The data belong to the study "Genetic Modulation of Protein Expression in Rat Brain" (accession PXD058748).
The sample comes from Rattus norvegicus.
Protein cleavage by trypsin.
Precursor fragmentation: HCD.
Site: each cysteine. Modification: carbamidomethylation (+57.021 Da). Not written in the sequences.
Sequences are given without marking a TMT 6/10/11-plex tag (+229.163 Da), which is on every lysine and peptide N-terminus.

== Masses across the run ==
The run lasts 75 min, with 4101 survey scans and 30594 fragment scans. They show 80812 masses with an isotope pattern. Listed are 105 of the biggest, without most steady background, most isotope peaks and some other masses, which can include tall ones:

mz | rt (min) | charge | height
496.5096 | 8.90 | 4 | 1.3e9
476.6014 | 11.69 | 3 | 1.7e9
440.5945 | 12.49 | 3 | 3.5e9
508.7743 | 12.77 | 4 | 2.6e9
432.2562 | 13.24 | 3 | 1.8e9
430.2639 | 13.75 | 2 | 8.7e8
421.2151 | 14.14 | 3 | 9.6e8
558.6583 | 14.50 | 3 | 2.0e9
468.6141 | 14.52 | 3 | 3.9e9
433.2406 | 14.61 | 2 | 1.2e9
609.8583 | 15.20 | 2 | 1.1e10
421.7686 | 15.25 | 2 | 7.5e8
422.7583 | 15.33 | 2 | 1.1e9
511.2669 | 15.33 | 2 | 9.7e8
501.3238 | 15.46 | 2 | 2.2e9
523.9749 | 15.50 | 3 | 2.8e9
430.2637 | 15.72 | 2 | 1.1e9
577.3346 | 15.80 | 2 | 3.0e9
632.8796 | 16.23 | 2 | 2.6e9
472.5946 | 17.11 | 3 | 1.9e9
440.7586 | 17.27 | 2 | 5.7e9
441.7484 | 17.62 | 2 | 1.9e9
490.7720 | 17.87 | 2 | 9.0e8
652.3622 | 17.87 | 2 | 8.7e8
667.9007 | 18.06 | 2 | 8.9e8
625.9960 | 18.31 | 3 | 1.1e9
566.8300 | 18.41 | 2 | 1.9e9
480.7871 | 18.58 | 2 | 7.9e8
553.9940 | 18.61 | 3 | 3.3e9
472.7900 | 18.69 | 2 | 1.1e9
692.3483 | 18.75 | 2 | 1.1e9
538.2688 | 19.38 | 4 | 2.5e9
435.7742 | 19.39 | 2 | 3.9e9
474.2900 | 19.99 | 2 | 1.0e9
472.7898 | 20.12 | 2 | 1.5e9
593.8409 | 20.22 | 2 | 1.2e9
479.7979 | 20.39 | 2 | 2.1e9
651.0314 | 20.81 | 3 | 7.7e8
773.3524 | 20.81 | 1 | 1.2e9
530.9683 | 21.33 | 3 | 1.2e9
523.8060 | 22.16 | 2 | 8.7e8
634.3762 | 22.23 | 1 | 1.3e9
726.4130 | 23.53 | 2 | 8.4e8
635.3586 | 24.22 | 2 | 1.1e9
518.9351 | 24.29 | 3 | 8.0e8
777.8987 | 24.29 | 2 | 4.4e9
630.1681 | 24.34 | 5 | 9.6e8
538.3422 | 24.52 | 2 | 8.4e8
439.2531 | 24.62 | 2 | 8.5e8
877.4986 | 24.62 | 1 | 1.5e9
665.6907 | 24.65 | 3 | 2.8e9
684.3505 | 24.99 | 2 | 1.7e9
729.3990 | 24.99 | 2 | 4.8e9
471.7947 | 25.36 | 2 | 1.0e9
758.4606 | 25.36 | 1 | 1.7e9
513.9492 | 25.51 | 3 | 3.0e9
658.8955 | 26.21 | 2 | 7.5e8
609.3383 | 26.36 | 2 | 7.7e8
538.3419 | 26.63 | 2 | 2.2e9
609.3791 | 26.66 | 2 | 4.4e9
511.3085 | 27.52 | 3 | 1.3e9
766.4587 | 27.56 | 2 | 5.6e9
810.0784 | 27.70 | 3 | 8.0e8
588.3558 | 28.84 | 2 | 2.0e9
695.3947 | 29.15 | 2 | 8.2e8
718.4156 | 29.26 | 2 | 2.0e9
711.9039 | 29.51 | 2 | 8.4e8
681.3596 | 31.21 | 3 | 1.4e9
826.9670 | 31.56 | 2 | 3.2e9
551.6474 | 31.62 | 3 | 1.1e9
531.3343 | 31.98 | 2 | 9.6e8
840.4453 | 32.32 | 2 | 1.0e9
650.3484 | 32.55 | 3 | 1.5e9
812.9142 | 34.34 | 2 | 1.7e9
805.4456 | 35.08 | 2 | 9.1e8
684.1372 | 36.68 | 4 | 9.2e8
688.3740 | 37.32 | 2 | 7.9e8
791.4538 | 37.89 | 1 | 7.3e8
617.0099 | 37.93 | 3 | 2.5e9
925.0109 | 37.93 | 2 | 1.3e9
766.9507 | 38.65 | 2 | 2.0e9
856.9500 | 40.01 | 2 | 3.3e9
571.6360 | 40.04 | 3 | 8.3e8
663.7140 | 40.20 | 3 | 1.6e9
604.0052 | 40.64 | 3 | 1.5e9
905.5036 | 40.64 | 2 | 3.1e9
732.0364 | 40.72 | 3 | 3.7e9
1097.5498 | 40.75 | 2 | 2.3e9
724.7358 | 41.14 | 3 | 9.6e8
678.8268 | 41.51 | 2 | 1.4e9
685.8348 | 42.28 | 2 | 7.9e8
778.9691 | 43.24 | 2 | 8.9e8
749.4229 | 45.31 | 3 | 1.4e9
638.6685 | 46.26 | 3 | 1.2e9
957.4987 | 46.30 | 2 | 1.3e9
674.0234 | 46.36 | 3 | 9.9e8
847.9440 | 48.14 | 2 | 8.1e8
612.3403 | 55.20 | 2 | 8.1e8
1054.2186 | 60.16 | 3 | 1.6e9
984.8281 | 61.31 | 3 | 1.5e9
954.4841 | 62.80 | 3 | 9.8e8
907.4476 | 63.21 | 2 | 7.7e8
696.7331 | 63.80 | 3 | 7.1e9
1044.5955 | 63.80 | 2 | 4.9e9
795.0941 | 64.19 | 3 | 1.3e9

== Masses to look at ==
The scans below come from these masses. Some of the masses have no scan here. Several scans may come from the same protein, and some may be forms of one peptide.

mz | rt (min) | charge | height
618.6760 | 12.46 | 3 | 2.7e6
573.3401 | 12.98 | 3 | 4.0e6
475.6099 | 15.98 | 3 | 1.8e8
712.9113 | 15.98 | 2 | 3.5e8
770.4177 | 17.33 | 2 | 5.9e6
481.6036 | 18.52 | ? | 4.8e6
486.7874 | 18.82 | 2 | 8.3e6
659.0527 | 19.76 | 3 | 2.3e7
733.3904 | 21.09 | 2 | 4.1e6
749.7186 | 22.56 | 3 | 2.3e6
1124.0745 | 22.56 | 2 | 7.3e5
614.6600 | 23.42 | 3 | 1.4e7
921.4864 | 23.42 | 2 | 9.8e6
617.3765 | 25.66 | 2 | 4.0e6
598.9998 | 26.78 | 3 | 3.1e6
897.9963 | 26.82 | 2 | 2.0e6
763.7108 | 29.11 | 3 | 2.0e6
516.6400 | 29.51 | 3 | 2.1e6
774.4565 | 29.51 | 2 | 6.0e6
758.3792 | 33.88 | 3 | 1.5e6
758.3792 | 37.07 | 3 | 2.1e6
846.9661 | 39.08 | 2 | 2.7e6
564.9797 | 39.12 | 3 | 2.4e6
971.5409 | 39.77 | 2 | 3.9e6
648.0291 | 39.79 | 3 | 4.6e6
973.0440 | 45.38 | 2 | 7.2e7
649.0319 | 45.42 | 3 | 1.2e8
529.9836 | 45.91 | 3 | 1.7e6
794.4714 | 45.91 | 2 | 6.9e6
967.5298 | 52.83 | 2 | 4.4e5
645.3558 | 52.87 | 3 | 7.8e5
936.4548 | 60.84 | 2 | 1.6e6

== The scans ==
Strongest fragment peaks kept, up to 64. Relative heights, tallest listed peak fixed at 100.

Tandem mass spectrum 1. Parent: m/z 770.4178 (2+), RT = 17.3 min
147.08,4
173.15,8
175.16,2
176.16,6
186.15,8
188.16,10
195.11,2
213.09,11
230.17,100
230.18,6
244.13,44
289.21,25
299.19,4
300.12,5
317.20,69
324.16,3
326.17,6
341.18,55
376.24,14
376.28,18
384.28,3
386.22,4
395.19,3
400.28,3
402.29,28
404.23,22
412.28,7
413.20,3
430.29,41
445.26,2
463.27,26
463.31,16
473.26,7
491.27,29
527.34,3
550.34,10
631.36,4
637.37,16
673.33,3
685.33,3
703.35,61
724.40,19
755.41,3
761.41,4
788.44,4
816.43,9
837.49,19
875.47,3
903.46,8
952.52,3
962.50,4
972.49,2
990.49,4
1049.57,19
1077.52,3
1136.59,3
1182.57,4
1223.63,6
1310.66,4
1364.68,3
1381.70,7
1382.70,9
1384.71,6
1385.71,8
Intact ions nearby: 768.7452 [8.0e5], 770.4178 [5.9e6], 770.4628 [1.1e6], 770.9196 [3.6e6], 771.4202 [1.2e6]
Labelled peaks: 376.28 [y1 +K] | 463.31 [y2 +S] | 550.34 [y3 +S] | 637.37 [y4 +S] | 724.40 [y5 +S] | 837.49 [y6 +L] | 952.52 [y7 +D] | 1049.57 [y8 +P] | 1136.59 [y9 +S] | 1223.63 [y10 +S] | 317.20 [b1 +S] | 404.23 [b2 +S] | 491.27 [b3 +S] | 703.35 [b5 +PD] | 816.43 [b6 +L] | 903.46 [b7 +S] | 990.49 [b8 +S] | 1077.52 [b9 +S] | 386.22 [b2-H2O] | 473.26 [b3-H2O] | 685.33 [b5-H2O] | 972.49 [b8-H2O] | 289.21 [a1] | 376.24 [a2] | 463.27 [a3] | 788.44 [a6] | 875.47 [a7] | 962.50 [a8] | 761.41 [prec-H2O²⁺] | 213.09 [internal PD] | 300.12 [internal SPD] | 326.17 [internal PDL] | 413.20 [internal SPDL] | 230.17 [tag ion]
ID: SSSPDLSSSSK, 99%

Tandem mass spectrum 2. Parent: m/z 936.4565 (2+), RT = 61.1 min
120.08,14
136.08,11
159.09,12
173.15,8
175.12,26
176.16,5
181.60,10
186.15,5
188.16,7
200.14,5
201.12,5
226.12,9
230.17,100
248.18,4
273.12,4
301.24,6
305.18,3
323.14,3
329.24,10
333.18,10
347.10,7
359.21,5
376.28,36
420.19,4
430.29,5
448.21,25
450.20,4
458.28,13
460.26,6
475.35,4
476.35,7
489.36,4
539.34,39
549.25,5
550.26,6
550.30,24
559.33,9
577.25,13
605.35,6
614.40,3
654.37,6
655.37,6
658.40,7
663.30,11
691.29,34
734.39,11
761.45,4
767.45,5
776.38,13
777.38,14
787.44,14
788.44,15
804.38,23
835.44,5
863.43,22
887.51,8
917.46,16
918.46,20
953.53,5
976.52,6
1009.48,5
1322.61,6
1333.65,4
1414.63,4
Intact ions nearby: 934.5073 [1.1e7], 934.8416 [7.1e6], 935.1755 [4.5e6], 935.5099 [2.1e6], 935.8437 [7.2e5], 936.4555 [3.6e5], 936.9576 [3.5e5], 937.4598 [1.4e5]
Labelled peaks: 175.12 [y1 +R] | 550.30 [y4 +LFD] | 1009.48 [y8] | 1414.63 [y11 +FEE] | 329.24 [b1 +V] | 458.28 [b2 +E] | 605.35 [b3 +F] | 734.39 [b4 +E] | 863.43 [b5 +E] | 976.52 [b6 +L] | 1322.61 [b9 +CAD] | 273.12 [y2-NH3] | 420.19 [y3-NH3] | 301.24 [a1] | 430.29 [a2] | 835.44 [a5] | 347.10 [internal CAD] | 120.08 [imm(F)] | 230.17 [tag ion]
ID: VEFEELCADLFDR, 99%

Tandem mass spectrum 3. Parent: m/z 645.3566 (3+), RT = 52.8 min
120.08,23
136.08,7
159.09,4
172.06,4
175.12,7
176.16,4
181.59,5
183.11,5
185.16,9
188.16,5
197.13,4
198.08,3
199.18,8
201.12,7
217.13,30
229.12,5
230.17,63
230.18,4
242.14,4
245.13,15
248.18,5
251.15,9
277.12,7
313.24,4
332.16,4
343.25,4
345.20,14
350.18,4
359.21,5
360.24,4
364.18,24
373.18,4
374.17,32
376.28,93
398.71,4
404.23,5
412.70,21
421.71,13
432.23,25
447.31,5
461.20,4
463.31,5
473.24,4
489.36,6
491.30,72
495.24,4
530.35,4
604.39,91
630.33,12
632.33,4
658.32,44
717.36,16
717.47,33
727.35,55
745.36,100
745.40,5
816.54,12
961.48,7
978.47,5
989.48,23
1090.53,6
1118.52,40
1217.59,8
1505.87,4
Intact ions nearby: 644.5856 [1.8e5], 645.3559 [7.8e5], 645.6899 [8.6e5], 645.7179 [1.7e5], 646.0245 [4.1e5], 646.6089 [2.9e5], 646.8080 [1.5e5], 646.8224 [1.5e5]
Labelled peaks: 376.28 [y1 +K] | 491.30 [y2 +D] | 604.39 [y3 +I] | 717.47 [y4 +I] | 816.54 [y5 +V] | 345.20 [b1 +D] | 432.23 [b2 +S] | 658.32 [b4 +PE] | 745.36 [b5 +S] | 989.48 [b7 +PF] | 1118.52 [b8 +E] | 1217.59 [b9 +V] | 727.35 [b5-H2O] | 404.23 [a2] | 630.33 [a4] | 717.36 [a5] | 961.48 [a7] | 1090.53 [a8] | 201.12 [internal EV-CO] | 217.13 [internal PF-CO] | 229.12 [internal EV] | 245.13 [internal PF] | 277.12 [internal FE] | 332.16 [internal SPF] | 374.17 [internal PFE] | 461.20 [internal ESPF] | 473.24 [internal PFEV] | 120.08 [imm(F)] | 230.17 [tag ion]
ID: DSPESPFEVIIDK, 99%

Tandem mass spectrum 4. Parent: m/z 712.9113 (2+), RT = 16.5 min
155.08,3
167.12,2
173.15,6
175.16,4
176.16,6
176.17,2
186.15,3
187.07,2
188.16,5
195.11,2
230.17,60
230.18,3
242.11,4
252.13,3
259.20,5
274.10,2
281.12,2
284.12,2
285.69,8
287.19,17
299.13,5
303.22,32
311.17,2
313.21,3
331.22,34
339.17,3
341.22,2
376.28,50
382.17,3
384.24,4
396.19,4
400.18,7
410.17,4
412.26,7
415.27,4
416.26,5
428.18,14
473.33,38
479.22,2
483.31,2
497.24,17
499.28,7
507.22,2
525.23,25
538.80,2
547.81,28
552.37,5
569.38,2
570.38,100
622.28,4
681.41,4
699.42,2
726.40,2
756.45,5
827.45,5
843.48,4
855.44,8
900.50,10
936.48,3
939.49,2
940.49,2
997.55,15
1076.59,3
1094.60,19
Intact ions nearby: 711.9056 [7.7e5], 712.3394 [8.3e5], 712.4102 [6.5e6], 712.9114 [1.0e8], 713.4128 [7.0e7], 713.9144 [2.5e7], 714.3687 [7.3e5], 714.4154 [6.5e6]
Labelled peaks: 376.28 [y1 +K] | 473.33 [y2 +P] | 570.38 [y3 +P] | 699.42 [y4 +E] | 756.45 [y5 +G] | 843.48 [y6 +S] | 900.50 [y7 +G] | 997.55 [y8 +P] | 499.28 [y8²⁺] | 1094.60 [y9 +P] | 547.81 [y9²⁺] | 331.22 [b1 +T] | 726.40 [b6] | 855.44 [b7 +E] | 552.37 [y3-H2O] | 681.41 [y4-H2O] | 1076.59 [y9-H2O] | 538.80 [y9-H2O²⁺] | 303.22 [a1] | 827.45 [a7] | 155.08 [internal PG] | 167.12 [internal PP-CO] | 187.07 [internal GE] | 195.11 [internal PP] | 242.11 [internal PGS] | 252.13 [internal PPG] | 274.10 [internal SGE] | 284.12 [internal GEP] | 299.13 [internal PGSG] | 339.17 [internal PPGS] | 396.19 [internal PPGSG] | 428.18 [internal PGSGE] | 525.23 [internal PPGSGE] | 230.17 [tag ion]
ID: TPPGSGEPPK, 99%

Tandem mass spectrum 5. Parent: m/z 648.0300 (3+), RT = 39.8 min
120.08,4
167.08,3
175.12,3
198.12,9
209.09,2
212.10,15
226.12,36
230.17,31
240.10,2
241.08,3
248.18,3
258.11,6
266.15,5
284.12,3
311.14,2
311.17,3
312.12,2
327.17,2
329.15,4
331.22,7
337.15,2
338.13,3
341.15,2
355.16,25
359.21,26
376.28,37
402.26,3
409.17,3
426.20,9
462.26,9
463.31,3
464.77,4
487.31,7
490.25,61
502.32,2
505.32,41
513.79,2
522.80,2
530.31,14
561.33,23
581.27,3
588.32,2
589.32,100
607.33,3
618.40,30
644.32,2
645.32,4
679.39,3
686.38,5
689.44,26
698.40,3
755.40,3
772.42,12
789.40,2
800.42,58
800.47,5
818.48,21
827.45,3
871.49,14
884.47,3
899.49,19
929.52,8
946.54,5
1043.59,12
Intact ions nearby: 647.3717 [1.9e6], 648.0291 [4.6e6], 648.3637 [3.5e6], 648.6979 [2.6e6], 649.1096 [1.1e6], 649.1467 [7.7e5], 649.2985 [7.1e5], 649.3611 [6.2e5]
Labelled peaks: 376.28 [y1 +K] | 505.32 [y2 +E] | 618.40 [y3 +L] | 689.44 [y4 +A] | 818.48 [y5 +E] | 946.54 [y6 +Q] | 1043.59 [y7 +P] | 359.21 [b1 +E] | 490.25 [b2 +M] | 589.32 [b3 +V] | 686.38 [b4 +P] | 800.42 [b5 +N] | 899.49 [b6 +V] | 487.31 [y2-H2O] | 800.47 [y5-H2O] | 929.52 [y6-NH3] | 464.77 [y6-H2O²⁺] | 513.79 [y7-NH3²⁺] | 331.22 [a1] | 462.26 [a2] | 561.33 [a3] | 772.42 [a5] | 871.49 [a6] | 198.12 [internal PQ-CO] | 212.10 [internal PN] | 226.12 [internal PQ] | 240.10 [internal QE-H2O] | 258.11 [internal QE] | 311.14 [internal QEA-H2O] | 311.17 [internal VPN] | 329.15 [internal QEA] | 337.15 [internal PQE-H2O] | 355.16 [internal PQE] | 426.20 [internal PQEA] | 230.17 [tag ion]
ID: EMVPNVPQEALEK, 99%

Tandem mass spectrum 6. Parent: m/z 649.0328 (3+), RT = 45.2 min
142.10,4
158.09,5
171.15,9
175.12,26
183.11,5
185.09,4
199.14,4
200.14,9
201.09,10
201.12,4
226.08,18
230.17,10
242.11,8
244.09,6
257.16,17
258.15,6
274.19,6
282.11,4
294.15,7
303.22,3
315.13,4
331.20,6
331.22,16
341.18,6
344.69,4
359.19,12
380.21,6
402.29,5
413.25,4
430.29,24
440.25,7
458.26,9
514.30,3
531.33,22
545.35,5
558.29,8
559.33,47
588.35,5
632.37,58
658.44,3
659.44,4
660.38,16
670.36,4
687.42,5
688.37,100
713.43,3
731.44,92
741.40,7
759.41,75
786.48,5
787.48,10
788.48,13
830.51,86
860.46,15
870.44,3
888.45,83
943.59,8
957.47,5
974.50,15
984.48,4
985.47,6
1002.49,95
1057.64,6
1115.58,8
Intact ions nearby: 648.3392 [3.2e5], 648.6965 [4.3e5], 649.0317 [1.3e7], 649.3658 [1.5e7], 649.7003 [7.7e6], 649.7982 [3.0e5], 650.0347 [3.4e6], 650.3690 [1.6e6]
Labelled peaks: 175.12 [y1 +R] | 274.19 [y2 +V] | 531.33 [y5 +TGV] | 632.37 [y6 +T] | 731.44 [y7 +V] | 830.51 [y8 +V] | 943.59 [y9 +I] | 1057.64 [y10 +N] | 331.22 [b1 +T] | 430.29 [b2 +V] | 559.33 [b3 +E] | 688.37 [b4 +E] | 759.41 [b5 +A] | 888.45 [b6 +E] | 1002.49 [b7 +N] | 1115.58 [b8 +I] | 158.09 [y1-NH3] | 257.16 [y2-NH3] | 413.25 [y4-NH3] | 514.30 [y5-NH3] | 713.43 [y7-H2O] | 670.36 [b4-H2O] | 741.40 [b5-H2O] | 870.44 [b6-H2O] | 984.48 [b7-H2O] | 985.47 [b7-NH3] | 303.22 [a1] | 402.29 [a2] | 660.38 [a4] | 860.46 [a6] | 974.50 [a7] | 171.15 [internal VV-CO] | 183.11 [internal VT-H2O] | 199.14 [internal VV] | 201.09 [internal EA] | 201.12 [internal VT] | 226.08 [internal EN-H2O] | 244.09 [internal EN] | 258.15 [internal TGV] | 315.13 [internal AEN] | 359.19 [internal VTTG] | 230.17 [tag ion]
ID: TVEEAENIVVTTGVVR, 99%

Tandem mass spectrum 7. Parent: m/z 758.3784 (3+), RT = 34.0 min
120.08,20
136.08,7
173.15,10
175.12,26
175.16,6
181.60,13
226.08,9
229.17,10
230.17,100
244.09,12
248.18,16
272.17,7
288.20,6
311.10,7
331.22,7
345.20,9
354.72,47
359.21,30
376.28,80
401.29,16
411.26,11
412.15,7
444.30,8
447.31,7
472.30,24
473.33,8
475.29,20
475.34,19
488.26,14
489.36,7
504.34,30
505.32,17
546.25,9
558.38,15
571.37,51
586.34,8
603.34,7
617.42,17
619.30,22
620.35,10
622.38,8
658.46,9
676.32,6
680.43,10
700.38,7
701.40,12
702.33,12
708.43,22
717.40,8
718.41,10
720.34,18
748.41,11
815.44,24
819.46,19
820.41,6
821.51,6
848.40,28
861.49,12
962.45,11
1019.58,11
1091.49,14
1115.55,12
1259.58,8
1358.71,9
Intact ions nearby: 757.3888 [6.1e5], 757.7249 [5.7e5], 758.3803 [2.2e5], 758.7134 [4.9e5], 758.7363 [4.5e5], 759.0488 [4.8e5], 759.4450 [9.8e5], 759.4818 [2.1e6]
Labelled peaks: 376.28 [y1 +K] | 475.34 [y2 +V] | 622.38 [y3 +M(+15.99)] | 359.21 [b1 +E] | 488.26 [b2 +E] | 619.30 [b3 +M] | 720.34 [b4 +T] | 848.40 [b5 +Q] | 962.45 [b6 +N] | 1091.49 [b7 +E] | 558.38 [y3-CH4SO] | 718.41 [y4-CH4SO] | 819.46 [y5-CH4SO] | 1019.58 [y7-CH4SO] | 702.33 [b4-H2O] | 1259.58 [b9-H2O] | 331.22 [a1] | 820.41 [a5] | 230.17 [tag ion]
ID: EEMTQNEVSITCM(+15.99)VK, 99%

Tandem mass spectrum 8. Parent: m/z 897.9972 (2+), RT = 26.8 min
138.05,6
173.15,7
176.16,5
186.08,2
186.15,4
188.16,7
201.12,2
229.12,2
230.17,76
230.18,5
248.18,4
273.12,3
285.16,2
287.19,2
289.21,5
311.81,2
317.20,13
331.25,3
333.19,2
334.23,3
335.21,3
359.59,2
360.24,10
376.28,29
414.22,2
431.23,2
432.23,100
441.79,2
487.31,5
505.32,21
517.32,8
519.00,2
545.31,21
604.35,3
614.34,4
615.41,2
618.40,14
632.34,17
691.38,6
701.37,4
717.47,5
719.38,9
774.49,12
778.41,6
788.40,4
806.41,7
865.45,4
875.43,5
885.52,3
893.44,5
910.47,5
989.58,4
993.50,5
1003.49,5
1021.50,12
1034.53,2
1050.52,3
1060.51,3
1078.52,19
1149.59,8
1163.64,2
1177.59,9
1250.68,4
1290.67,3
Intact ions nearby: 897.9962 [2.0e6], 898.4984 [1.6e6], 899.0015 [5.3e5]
Labelled peaks: 376.28 [y1 +K] | 505.32 [y2 +E] | 618.40 [y3 +I] | 717.47 [y4 +V] | 774.49 [y5 +G] | 989.58 [y7 +SQ] | 1163.64 [y9 +SS] | 1250.68 [y10 +S] | 317.20 [b1 +S] | 432.23 [b2 +D] | 545.31 [b3 +I] | 632.34 [b4 +S] | 719.38 [b5 +S] | 806.41 [b6 +S] | 893.44 [b7 +S] | 1021.50 [b8 +Q] | 1078.52 [b9 +G] | 1177.59 [b10 +V] | 1290.67 [b11 +I] | 487.31 [y2-H2O] | 885.52 [y6-NH3] | 414.22 [b2-H2O] | 614.34 [b4-H2O] | 701.37 [b5-H2O] | 788.40 [b6-H2O] | 875.43 [b7-H2O] | 1003.49 [b8-H2O] | 1060.51 [b9-H2O] | 289.21 [a1] | 517.32 [a3] | 604.35 [a4] | 691.38 [a5] | 778.41 [a6] | 865.45 [a7] | 993.50 [a8] | 1050.52 [a9] | 1149.59 [a10] | 201.12 [internal IS] | 229.12 [internal DI] | 273.12 [internal SQG] | 285.16 [internal QGV] | 230.17 [tag ion]
ID: SDISSSSQGVIEK, 99%

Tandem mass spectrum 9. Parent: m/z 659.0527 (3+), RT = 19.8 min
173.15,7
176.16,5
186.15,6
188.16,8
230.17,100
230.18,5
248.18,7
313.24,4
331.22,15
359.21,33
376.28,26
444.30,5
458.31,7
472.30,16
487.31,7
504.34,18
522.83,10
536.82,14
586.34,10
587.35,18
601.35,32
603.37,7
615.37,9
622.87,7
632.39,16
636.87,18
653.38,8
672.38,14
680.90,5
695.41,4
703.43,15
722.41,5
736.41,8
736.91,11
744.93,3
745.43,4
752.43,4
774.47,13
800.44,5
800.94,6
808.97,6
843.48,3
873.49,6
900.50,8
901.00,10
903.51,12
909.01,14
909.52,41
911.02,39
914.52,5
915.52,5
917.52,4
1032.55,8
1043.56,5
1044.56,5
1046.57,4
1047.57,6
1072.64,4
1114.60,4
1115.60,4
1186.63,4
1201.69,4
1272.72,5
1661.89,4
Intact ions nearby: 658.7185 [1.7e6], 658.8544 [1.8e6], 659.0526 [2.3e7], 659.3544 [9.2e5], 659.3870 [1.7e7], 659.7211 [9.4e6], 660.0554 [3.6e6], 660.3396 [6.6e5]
Labelled peaks: 376.28 [y1 +K] | 504.34 [y2 +Q] | 632.39 [y3 +Q] | 703.43 [y4 +A] | 774.47 [y5 +A] | 903.51 [y6 +E] | 1032.55 [y7 +E] | 695.41 [y8²⁺ +K] | 752.43 [y9²⁺ +N] | 808.97 [y10²⁺ +L] | 359.21 [b1 +E] | 472.30 [b2 +L] | 586.34 [b3 +N] | 1072.64 [b5 +KE] | 536.82 [b5²⁺] | 1201.69 [b6 +E] | 601.35 [b6²⁺] | 1272.72 [b7 +A] | 636.87 [b7²⁺] | 672.38 [b8²⁺ +A] | 736.41 [b9²⁺ +Q] | 800.44 [b10²⁺ +Q] | 487.31 [y2-NH3] | 615.37 [y3-NH3] | 331.22 [a1] | 444.30 [a2] | 653.38 [prec-NH3³⁺] | 230.17 [tag ion] | 736.91 [b9²⁺+i] | 800.94 [b10²⁺+i]
ID: ELNKEEAAQQK, 99%

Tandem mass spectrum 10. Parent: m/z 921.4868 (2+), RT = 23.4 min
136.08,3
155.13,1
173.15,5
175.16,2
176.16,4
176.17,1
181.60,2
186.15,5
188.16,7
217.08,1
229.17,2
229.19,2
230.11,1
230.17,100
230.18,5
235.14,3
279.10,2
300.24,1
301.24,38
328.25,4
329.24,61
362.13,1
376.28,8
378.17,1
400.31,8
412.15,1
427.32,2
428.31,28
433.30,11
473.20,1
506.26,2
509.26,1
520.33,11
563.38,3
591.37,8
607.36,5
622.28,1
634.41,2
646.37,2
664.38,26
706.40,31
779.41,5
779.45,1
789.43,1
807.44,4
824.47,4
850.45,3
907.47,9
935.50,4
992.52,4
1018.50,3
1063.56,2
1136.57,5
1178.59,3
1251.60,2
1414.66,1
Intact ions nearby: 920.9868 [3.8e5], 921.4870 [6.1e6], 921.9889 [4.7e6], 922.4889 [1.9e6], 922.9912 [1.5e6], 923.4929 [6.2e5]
Labelled peaks: 376.28 [y1 +K] | 433.30 [y2 +G] | 520.33 [y3 +S] | 607.36 [y4 +S] | 664.38 [y5 +G] | 779.41 [y6 +D] | 850.45 [y7 +A] | 907.47 [y8 +G] | 1136.57 [y10 +TQ] | 1251.60 [y11 +D] | 1414.66 [y12 +Y] | 329.24 [b1 +V] | 428.31 [b2 +V] | 591.37 [b3 +Y] | 706.40 [b4 +D] | 807.44 [b5 +T] | 935.50 [b6 +Q] | 992.52 [b7 +G] | 1063.56 [b8 +A] | 1178.59 [b9 +D] | 646.37 [y5-H2O] | 1018.50 [y9-NH3] | 509.26 [y9-H2O²⁺] | 789.43 [b5-H2O] | 301.24 [a1] | 400.31 [a2] | 563.38 [a3] | 779.45 [a5] | 217.08 [internal DT] | 230.11 [internal TQ] | 279.10 [internal YD] | 378.17 [internal VYD] | 136.08 [imm(Y)] | 230.17 [tag ion]
ID: VVYDTQGADGSSGK, 99%

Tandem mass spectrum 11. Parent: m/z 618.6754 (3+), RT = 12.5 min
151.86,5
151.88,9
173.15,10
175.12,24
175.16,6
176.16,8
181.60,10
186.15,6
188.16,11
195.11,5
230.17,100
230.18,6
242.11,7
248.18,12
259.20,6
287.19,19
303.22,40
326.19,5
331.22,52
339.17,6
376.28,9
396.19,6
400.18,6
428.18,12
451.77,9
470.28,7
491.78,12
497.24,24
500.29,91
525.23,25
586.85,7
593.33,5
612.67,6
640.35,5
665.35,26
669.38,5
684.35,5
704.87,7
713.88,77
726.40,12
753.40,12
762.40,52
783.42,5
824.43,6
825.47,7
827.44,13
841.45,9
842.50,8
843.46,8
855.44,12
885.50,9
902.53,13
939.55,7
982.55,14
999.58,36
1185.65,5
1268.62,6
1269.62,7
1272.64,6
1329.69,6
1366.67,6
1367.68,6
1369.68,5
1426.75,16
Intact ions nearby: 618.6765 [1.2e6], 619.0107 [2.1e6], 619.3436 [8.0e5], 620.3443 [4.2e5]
Relative to scan 4, the neutral mass is about 429.20 Da heavier. The peaks in common include that scan's b1, b6 and b7. Shifted by that mass: scan 4's y2 to 902.53 (y6 here), y3 to 999.58 (y7 here), y5 to 1185.65 (y9 here), y7 to 1329.69 (y11 here), y8 to 1426.75 (y12 here).
Labelled peaks: 175.12 [y1 +R] | 902.53 [y6] | 451.77 [y6²⁺] | 999.58 [y7 +P] | 500.29 [y7²⁺] | 1185.65 [y9 +GE] | 593.33 [y9²⁺] | 1329.69 [y11 +GS] | 665.35 [y11²⁺] | 1426.75 [y12 +P] | 713.88 [y12²⁺] | 762.40 [y13²⁺ +P] | 331.22 [b1 +T] | 669.38 [b5] | 726.40 [b6 +G] | 855.44 [b7 +E] | 885.50 [y6-NH3] | 982.55 [y7-NH3] | 491.78 [y7-NH3²⁺] | 704.87 [y12-H2O²⁺] | 753.40 [y13-H2O²⁺] | 303.22 [a1] | 827.44 [a7] | 612.67 [prec-H2O³⁺] | 195.11 [internal PP] | 242.11 [internal PGS] | 339.17 [internal PPGS] | 396.19 [internal PPGSG] | 428.18 [internal PGSGE] | 525.23 [internal PPGSGE] | 825.47 [internal PPKSGE] | 230.17 [tag ion]
ID: TPPGSGEPPKSGER, 99%

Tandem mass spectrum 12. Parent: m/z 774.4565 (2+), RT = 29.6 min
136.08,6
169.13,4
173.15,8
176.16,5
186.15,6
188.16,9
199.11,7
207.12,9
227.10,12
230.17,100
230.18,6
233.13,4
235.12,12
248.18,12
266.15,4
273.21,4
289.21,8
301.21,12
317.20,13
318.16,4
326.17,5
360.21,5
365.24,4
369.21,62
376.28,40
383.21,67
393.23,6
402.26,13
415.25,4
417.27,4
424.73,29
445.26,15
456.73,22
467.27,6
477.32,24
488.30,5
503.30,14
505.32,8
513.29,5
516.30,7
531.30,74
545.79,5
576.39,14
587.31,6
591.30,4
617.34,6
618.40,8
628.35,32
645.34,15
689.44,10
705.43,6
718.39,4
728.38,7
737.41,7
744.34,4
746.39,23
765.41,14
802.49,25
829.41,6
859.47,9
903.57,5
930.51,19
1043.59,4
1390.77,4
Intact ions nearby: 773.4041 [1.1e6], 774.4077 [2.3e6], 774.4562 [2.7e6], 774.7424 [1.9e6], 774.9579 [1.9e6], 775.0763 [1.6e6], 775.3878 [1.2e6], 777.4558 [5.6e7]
Labelled peaks: 376.28 [y1 +K] | 505.32 [y2 +E] | 618.40 [y3 +L] | 689.44 [y4 +A] | 903.57 [y6 +TI] | 317.20 [b1 +S] | 445.26 [b2 +Q] | 516.30 [b3 +A] | 645.34 [b4 +E] | 746.39 [b5 +T] | 859.47 [b6 +I] | 930.51 [b7 +A] | 1043.59 [b8 +L] | 728.38 [b5-H2O] | 289.21 [a1] | 417.27 [a2] | 488.30 [a3] | 617.34 [a4] | 718.39 [a5] | 230.17 [tag ion]
ID: SQAETIALEK, 99%
Likely interfering peptide: ATEPHM(+15.99)LETYTPEVTK/3 at m/z 774.41, with 402.26 [b2] | 477.32 [y2] | 531.30 [b3] | 576.39 [y3] | 628.35 [b4] | 705.43 [y4] | 765.41 [b5] | 802.49 [y5]

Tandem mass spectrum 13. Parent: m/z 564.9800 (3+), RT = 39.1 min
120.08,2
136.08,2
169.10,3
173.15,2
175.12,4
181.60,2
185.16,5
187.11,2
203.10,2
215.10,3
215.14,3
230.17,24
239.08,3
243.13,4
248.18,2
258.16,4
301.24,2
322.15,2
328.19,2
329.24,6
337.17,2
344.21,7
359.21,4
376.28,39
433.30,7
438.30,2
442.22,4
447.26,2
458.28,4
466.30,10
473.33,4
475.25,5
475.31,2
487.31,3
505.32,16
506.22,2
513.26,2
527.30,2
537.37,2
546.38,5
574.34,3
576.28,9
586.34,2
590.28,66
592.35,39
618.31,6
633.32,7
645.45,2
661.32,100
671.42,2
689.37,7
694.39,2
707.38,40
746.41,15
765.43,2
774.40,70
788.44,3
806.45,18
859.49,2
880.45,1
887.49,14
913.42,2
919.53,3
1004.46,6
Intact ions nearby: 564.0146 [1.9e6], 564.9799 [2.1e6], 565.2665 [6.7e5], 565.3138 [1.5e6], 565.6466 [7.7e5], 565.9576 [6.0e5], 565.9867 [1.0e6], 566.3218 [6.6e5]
Labelled peaks: 376.28 [y1 +K] | 505.32 [y2 +E] | 592.35 [y3 +S] | 707.38 [y4 +D] | 806.45 [y5 +V] | 919.53 [y6 +I] | 344.21 [b1 +N] | 475.25 [b2 +M] | 590.28 [b3 +D] | 661.32 [b4 +A] | 774.40 [b5 +I] | 887.49 [b6 +I] | 487.31 [y2-H2O] | 574.34 [y3-H2O] | 689.37 [y4-H2O] | 788.44 [y5-H2O] | 447.26 [a2] | 633.32 [a4] | 746.41 [a5] | 859.49 [a6] | 187.11 [internal VD-CO] | 215.10 [internal VD] | 328.19 [internal IVD] | 230.17 [tag ion]
ID: NMDAIIVDSEK, 99%

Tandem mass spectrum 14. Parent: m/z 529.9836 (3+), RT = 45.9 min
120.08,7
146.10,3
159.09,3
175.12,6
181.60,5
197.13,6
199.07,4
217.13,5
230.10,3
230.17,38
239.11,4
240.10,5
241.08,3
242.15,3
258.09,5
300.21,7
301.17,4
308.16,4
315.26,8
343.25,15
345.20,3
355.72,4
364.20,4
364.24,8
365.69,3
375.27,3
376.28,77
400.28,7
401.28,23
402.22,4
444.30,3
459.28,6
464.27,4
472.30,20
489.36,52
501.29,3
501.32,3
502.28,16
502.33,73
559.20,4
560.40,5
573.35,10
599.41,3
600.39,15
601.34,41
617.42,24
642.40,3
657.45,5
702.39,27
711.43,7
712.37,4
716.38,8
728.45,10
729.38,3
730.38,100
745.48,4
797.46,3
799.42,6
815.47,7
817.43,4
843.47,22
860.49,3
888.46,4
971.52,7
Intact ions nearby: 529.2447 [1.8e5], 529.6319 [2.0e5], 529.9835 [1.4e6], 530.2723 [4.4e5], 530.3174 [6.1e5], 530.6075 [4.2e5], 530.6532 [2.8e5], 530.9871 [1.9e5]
Labelled peaks: 376.28 [y1 +K] | 489.36 [y2 +L] | 617.42 [y3 +Q] | 745.48 [y4 +Q] | 343.25 [b1 +L] | 472.30 [b2 +E] | 601.34 [b3 +E] | 730.38 [b4 +E] | 843.47 [b5 +L] | 971.52 [b6 +Q] | 599.41 [y3-H2O] | 600.39 [y3-NH3] | 728.45 [y4-NH3] | 712.37 [b4-H2O] | 315.26 [a1] | 444.30 [a2] | 573.35 [a3] | 702.39 [a4] | 815.47 [a5] | 242.15 [internal LQ] | 230.17 [tag ion]
ID: LEEELQQLK, 99%

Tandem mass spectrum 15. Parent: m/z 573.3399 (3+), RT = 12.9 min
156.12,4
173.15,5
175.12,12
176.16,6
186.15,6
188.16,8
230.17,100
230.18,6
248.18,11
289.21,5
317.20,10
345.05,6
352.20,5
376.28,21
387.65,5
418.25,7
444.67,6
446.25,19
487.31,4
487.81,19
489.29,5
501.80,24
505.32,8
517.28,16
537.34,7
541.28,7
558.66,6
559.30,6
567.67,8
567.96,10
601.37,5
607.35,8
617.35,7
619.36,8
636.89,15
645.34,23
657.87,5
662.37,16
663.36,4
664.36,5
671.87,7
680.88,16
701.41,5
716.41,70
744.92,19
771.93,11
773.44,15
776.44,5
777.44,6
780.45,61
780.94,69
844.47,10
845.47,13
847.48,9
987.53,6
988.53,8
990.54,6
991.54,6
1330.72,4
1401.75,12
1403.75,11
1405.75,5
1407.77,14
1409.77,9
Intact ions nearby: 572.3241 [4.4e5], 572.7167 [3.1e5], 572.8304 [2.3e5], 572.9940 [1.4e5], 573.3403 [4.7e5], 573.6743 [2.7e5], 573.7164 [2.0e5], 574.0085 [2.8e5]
Labelled peaks: 376.28 [y1 +K] | 505.32 [y2 +E] | 619.36 [y3 +N] | 716.41 [y4 +P] | 537.34 [y5²⁺ +K] | 601.37 [y6²⁺ +Q] | 636.89 [y7²⁺ +A] | 701.41 [y8²⁺ +E] | 317.20 [b1 +S] | 446.25 [b2 +E] | 517.28 [b3 +A] | 645.34 [b4 +Q] | 501.80 [b5²⁺ +K] | 607.35 [b7²⁺ +PN] | 671.87 [b8²⁺ +E] | 487.31 [y2-H2O] | 663.36 [b8-NH3²⁺] | 289.21 [a1] | 418.25 [a2] | 489.29 [a3] | 617.35 [a4] | 567.67 [prec-NH3³⁺] | 230.17 [tag ion]
ID: SEAQKPNEK, 99%

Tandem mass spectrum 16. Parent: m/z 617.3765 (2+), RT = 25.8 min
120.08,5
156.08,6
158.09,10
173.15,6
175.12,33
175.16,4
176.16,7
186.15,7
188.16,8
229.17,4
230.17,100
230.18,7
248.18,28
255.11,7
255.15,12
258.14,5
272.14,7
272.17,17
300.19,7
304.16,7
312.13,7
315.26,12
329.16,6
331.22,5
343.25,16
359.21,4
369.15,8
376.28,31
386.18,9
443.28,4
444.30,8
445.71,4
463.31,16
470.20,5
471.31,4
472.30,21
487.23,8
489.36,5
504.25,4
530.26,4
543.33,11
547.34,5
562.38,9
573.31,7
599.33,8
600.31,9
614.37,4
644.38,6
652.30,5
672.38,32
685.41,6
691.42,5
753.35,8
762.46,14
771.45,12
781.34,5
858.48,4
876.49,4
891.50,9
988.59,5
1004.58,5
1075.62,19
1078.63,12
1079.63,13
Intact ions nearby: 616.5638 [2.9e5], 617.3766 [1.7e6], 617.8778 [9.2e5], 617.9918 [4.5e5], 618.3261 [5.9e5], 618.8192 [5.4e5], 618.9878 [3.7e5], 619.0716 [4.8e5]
Labelled peaks: 376.28 [y1 +K] | 463.31 [y2 +S] | 562.38 [y3 +V] | 691.42 [y4 +E] | 762.46 [y5 +A] | 891.50 [y6 +E] | 343.25 [b1 +L] | 472.30 [b2 +E] | 543.33 [b3 +A] | 672.38 [b4 +E] | 771.45 [b5 +V] | 858.48 [b6 +S] | 315.26 [a1] | 444.30 [a2] | 644.38 [a4] | 230.17 [tag ion]
ID: LEAEVSK, 99%

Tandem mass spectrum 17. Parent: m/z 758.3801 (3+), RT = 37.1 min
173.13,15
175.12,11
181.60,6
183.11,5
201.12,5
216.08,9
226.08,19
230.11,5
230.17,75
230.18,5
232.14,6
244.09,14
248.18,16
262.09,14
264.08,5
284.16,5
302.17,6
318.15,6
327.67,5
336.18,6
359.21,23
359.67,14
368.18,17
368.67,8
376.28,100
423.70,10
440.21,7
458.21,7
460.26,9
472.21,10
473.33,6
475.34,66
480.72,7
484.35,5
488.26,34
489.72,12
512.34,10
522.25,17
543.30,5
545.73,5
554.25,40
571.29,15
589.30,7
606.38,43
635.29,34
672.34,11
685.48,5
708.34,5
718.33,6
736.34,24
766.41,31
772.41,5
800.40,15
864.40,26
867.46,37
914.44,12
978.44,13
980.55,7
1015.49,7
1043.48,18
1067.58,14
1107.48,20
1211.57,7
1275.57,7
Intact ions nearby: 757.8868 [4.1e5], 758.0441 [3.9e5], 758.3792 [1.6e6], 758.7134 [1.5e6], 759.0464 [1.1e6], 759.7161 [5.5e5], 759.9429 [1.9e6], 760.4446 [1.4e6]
Same precursor as scan 7, but 3 min later. A modification may sit on another residue here, which would move the fragments between the two sites. Recurring here: that scan's b1, b2, y1 and y2.
Labelled peaks: 376.28 [y1 +K] | 475.34 [y2 +V] | 606.38 [y3 +M] | 766.41 [y4 +C] | 867.46 [y5 +T] | 980.55 [y6 +I] | 1067.58 [y7 +S] | 359.21 [b1 +E] | 488.26 [b2 +E] | 635.29 [b3 +M(+15.99)] | 736.34 [b4 +T] | 864.40 [b5 +Q] | 978.44 [b6 +N] | 1107.48 [b7 +E] | 571.29 [b3-CH4SO] | 672.34 [b4-CH4SO] | 718.33 [b4-H2O] | 800.40 [b5-CH4SO] | 914.44 [b6-CH4SO] | 1043.48 [b7-CH4SO] | 1275.57 [b9-H2O] | 460.26 [a2] | 708.34 [a4] | 173.13 [internal SI-CO] | 183.11 [internal SI-H2O] | 201.12 [internal SI] | 226.08 [internal NE-H2O] | 230.11 [internal TQ] | 244.09 [internal NE] | 262.09 [internal TC] | 284.16 [internal SIT-H2O] | 302.17 [internal SIT] | 230.17 [tag ion]
ID: EEM(+15.99)TQNEVSITCMVK, 99%

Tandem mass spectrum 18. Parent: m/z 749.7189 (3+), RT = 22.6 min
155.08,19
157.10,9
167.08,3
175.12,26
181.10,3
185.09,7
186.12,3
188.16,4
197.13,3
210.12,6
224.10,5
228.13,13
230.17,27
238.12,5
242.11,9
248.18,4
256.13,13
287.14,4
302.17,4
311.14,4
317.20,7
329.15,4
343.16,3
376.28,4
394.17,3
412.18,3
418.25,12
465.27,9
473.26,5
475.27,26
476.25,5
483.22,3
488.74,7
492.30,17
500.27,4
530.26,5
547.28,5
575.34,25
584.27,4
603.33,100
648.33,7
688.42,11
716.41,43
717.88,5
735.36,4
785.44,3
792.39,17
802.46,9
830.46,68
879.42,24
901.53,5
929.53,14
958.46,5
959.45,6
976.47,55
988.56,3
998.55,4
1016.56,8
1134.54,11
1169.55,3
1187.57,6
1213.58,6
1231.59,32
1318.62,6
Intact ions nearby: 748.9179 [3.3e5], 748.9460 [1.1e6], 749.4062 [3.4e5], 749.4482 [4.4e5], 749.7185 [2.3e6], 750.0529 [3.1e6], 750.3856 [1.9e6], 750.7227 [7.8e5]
Labelled peaks: 175.12 [y1 +R] | 476.25 [y4 +TAE] | 547.28 [y5 +A] | 648.33 [y6 +T] | 735.36 [y7 +S] | 792.39 [y8 +G] | 879.42 [y9 +S] | 976.47 [y10 +P] | 488.74 [y10²⁺] | 1134.54 [y12 +GT] | 1231.59 [y13 +P] | 1318.62 [y14 +S] | 317.20 [b1 +S] | 418.25 [b2 +T] | 475.27 [b3 +G] | 603.33 [b4 +Q] | 716.41 [b5 +L] | 830.46 [b6 +N] | 929.53 [b7 +V] | 1016.56 [b8 +S] | 287.14 [y2-NH3] | 530.26 [y5-NH3] | 958.46 [y10-H2O] | 959.45 [y10-NH3] | 1213.58 [y13-H2O] | 998.55 [b8-H2O] | 575.34 [a4] | 688.42 [a5] | 802.46 [a6] | 901.53 [a7] | 988.56 [a8] | 155.08 [internal PG] | 157.10 [internal SP-CO] | 167.08 [internal SP-H2O] | 185.09 [internal SP] | 224.10 [internal SPG-H2O] | 228.13 [internal LN] | 238.12 [internal PGT-H2O] | 242.11 [internal SPG] | 256.13 [internal PGT] | 329.15 [internal PSGS] | 343.16 [internal SPGT] | 230.17 [tag ion]
ID: STGQLNVSPGTPSGSTATAER, 99%

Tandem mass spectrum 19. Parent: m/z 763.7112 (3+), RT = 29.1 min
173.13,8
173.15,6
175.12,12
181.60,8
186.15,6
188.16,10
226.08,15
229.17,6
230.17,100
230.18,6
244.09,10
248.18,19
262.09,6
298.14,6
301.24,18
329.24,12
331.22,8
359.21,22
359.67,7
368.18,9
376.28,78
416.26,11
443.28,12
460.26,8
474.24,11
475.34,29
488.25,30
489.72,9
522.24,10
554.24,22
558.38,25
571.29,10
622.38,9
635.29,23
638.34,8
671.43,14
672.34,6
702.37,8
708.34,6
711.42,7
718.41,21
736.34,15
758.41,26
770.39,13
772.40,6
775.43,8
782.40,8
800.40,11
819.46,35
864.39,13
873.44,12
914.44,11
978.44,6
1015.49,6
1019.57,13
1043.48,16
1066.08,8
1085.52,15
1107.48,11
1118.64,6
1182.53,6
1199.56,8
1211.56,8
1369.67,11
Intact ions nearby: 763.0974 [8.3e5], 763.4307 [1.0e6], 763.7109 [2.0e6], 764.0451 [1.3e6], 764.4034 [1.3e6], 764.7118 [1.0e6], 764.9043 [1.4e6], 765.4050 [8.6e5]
Against scan 17, the neutral mass is about 15.99 Da heavier. Shared peaks include that scan's b2, b3, b4, b5, b6, b7, y1 and y2. Shifted by that mass: scan 17's y3 to 622.38, y4 to 782.40.
Labelled peaks: 376.28 [y1 +K] | 475.34 [y2 +V] | 622.38 [y3 +M(+15.99)] | 782.40 [y4 +C] | 359.21 [b1 +E] | 488.25 [b2 +E] | 635.29 [b3 +M(+15.99)] | 736.34 [b4 +T] | 864.39 [b5 +Q] | 978.44 [b6 +N] | 1107.48 [b7 +E] | 558.38 [y3-CH4SO] | 718.41 [y4-CH4SO] | 819.46 [y5-CH4SO] | 1019.57 [y7-CH4SO] | 1118.64 [y8-CH4SO] | 571.29 [b3-CH4SO] | 672.34 [b4-CH4SO] | 800.40 [b5-CH4SO] | 914.44 [b6-CH4SO] | 1043.48 [b7-CH4SO] | 331.22 [a1] | 460.26 [a2] | 708.34 [a4] | 230.17 [tag ion]
ID: EEM(+15.99)TQNEVSITCM(+15.99)VK, 99%

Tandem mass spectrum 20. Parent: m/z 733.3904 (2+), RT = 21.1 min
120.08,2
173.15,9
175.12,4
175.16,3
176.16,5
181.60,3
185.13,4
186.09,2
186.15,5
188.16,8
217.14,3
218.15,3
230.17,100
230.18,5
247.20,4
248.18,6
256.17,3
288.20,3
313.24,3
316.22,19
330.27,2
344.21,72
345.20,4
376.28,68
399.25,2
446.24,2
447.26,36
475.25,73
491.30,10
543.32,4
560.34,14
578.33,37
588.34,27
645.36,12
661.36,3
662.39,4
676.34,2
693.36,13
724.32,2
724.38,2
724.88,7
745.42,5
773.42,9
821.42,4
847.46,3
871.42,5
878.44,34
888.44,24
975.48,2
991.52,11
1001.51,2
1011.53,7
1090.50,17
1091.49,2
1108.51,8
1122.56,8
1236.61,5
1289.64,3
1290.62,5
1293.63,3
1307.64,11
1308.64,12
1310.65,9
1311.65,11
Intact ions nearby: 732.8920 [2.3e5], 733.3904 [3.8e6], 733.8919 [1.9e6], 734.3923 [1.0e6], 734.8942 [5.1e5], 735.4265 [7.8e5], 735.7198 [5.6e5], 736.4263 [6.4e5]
Labelled peaks: 376.28 [y1 +K] | 491.30 [y2 +D] | 578.33 [y3 +S] | 693.36 [y4 +D] | 821.42 [y5 +Q] | 878.44 [y6 +G] | 991.52 [y7 +I] | 1122.56 [y8 +M] | 344.21 [b1 +N] | 475.25 [b2 +M] | 588.34 [b3 +I] | 645.36 [b4 +G] | 773.42 [b5 +Q] | 888.44 [b6 +D] | 975.48 [b7 +S] | 1090.50 [b8 +D] | 676.34 [y4-NH3] | 871.42 [b6-NH3] | 316.22 [a1] | 447.26 [a2] | 560.34 [a3] | 745.42 [a5] | 724.38 [prec-H2O²⁺] | 724.88 [prec-NH3²⁺] | 186.09 [internal GQ] | 230.17 [tag ion]
ID: NMIGQDSDK, 99%

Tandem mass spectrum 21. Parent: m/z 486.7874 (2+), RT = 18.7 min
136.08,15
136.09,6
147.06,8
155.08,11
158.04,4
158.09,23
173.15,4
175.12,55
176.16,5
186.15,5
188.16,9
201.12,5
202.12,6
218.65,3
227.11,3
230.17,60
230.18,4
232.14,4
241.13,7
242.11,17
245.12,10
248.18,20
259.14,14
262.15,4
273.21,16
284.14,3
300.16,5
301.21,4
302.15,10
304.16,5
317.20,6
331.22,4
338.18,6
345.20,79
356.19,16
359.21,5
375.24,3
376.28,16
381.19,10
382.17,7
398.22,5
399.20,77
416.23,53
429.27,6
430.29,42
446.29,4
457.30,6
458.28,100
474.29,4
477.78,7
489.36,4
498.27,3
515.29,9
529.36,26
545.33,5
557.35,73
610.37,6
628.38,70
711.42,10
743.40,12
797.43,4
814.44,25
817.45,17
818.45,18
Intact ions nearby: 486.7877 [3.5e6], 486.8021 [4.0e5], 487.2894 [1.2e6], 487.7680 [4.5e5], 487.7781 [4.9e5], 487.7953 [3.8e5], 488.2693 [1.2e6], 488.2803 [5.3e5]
Labelled peaks: 175.12 [y1 +R] | 262.15 [y2 +S] | 416.23 [y4 +PG] | 515.29 [y5 +V] | 628.38 [y6 +L] | 345.20 [b1 +D] | 458.28 [b2 +L] | 557.35 [b3 +V] | 711.42 [b5 +PG] | 158.09 [y1-NH3] | 245.12 [y2-NH3] | 302.15 [y3-NH3] | 398.22 [y4-H2O] | 399.20 [y4-NH3] | 498.27 [y5-NH3] | 610.37 [y6-H2O] | 317.20 [a1] | 430.29 [a2] | 529.36 [a3] | 477.78 [prec-H2O²⁺] | 155.08 [internal PG] | 242.11 [internal PGS] | 230.17 [tag ion]
ID: DLVPGSR, 95%

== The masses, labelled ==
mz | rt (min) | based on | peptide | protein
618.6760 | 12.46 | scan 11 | TPPGSGEPPKSGER | Mapt
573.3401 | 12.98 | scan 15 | SEAQKPNEK | Hyou1
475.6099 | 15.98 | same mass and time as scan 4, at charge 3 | TPPGSGEPPK | Mapt
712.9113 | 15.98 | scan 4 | TPPGSGEPPK | Mapt
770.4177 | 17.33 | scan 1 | SSSPDLSSSSK | Fry
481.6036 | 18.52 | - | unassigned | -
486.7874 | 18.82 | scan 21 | DLVPGSR | Fam234a
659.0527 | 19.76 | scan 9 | ELNKEEAAQQK | Mon2
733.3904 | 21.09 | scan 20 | NMIGQDSDK | Vwa8
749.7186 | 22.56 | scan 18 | STGQLNVSPGTPSGSTATAER | Fry
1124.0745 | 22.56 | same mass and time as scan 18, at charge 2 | STGQLNVSPGTPSGSTATAER | Fry
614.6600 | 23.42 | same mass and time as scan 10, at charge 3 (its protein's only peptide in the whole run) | VVYDTQGADGSSGK | Rab27b (rests on one peptide)
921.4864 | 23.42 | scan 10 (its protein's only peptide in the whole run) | VVYDTQGADGSSGK | Rab27b (rests on one peptide)
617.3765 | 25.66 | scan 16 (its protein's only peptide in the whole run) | LEAEVSK | Diaph1 (or a close relative) (rests on one peptide)
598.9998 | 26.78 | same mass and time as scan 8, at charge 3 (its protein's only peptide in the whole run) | SDISSSSQGVIEK | Ncoa1 (rests on one peptide)
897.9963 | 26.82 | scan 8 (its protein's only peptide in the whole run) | SDISSSSQGVIEK | Ncoa1 (rests on one peptide)
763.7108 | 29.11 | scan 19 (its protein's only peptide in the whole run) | EEM(+15.99)TQNEVSITCM(+15.99)VK | Ig gamma-1 chain C region (P20759) (rests on one peptide)
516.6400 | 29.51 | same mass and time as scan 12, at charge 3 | SQAETIALEK | Cux1
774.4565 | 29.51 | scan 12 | SQAETIALEK | Cux1
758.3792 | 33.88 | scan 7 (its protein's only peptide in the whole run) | EEMTQNEVSITCM(+15.99)VK | Ig gamma-1 chain C region (P20759) (rests on one peptide)
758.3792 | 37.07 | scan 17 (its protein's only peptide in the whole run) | EEM(+15.99)TQNEVSITCMVK | Ig gamma-1 chain C region (P20759) (rests on one peptide)
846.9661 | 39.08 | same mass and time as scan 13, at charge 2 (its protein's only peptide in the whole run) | NMDAIIVDSEK | Smc1a (rests on one peptide)
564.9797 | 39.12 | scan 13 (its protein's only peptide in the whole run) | NMDAIIVDSEK | Smc1a (rests on one peptide)
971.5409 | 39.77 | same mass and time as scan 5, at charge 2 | EMVPNVPQEALEK | Vwa8
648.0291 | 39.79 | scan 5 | EMVPNVPQEALEK | Vwa8
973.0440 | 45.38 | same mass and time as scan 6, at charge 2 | TVEEAENIVVTTGVVR | Sncg
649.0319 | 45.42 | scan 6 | TVEEAENIVVTTGVVR | Sncg
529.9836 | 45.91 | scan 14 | LEEELQQLK | Ckap4
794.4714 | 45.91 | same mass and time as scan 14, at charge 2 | LEEELQQLK | Ckap4
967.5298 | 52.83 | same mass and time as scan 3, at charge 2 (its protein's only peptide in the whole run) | DSPESPFEVIIDK | Rtn3 (rests on one peptide)
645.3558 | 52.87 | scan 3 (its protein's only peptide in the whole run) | DSPESPFEVIIDK | Rtn3 (rests on one peptide)
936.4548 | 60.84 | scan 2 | VEFEELCADLFDR | Hyou1

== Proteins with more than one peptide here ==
- Scans 1 and 18: 2 peptides of Furry-like protein (Fry, C0IXW6). These scans cover residues 1937-1947 and 1954-1974 of its 3011 residues.
- Scans 2 and 15: 2 peptides of Hypoxia up-regulated protein 1 (Hyou1, Q63617). These scans cover residues 346-358 and 661-669 of its 999 residues.
- Scans 4 and 11: 2 peptides of Microtubule-associated protein tau (Mapt, P19332). These scans cover residues 492-505 of its 752 residues.
- Scans 5 and 20: 2 peptides of von Willebrand factor A domain-containing protein 8 (Vwa8, A0A0G2K3W1). These scans cover residues 621-633 and 1526-1534 of its 1905 residues.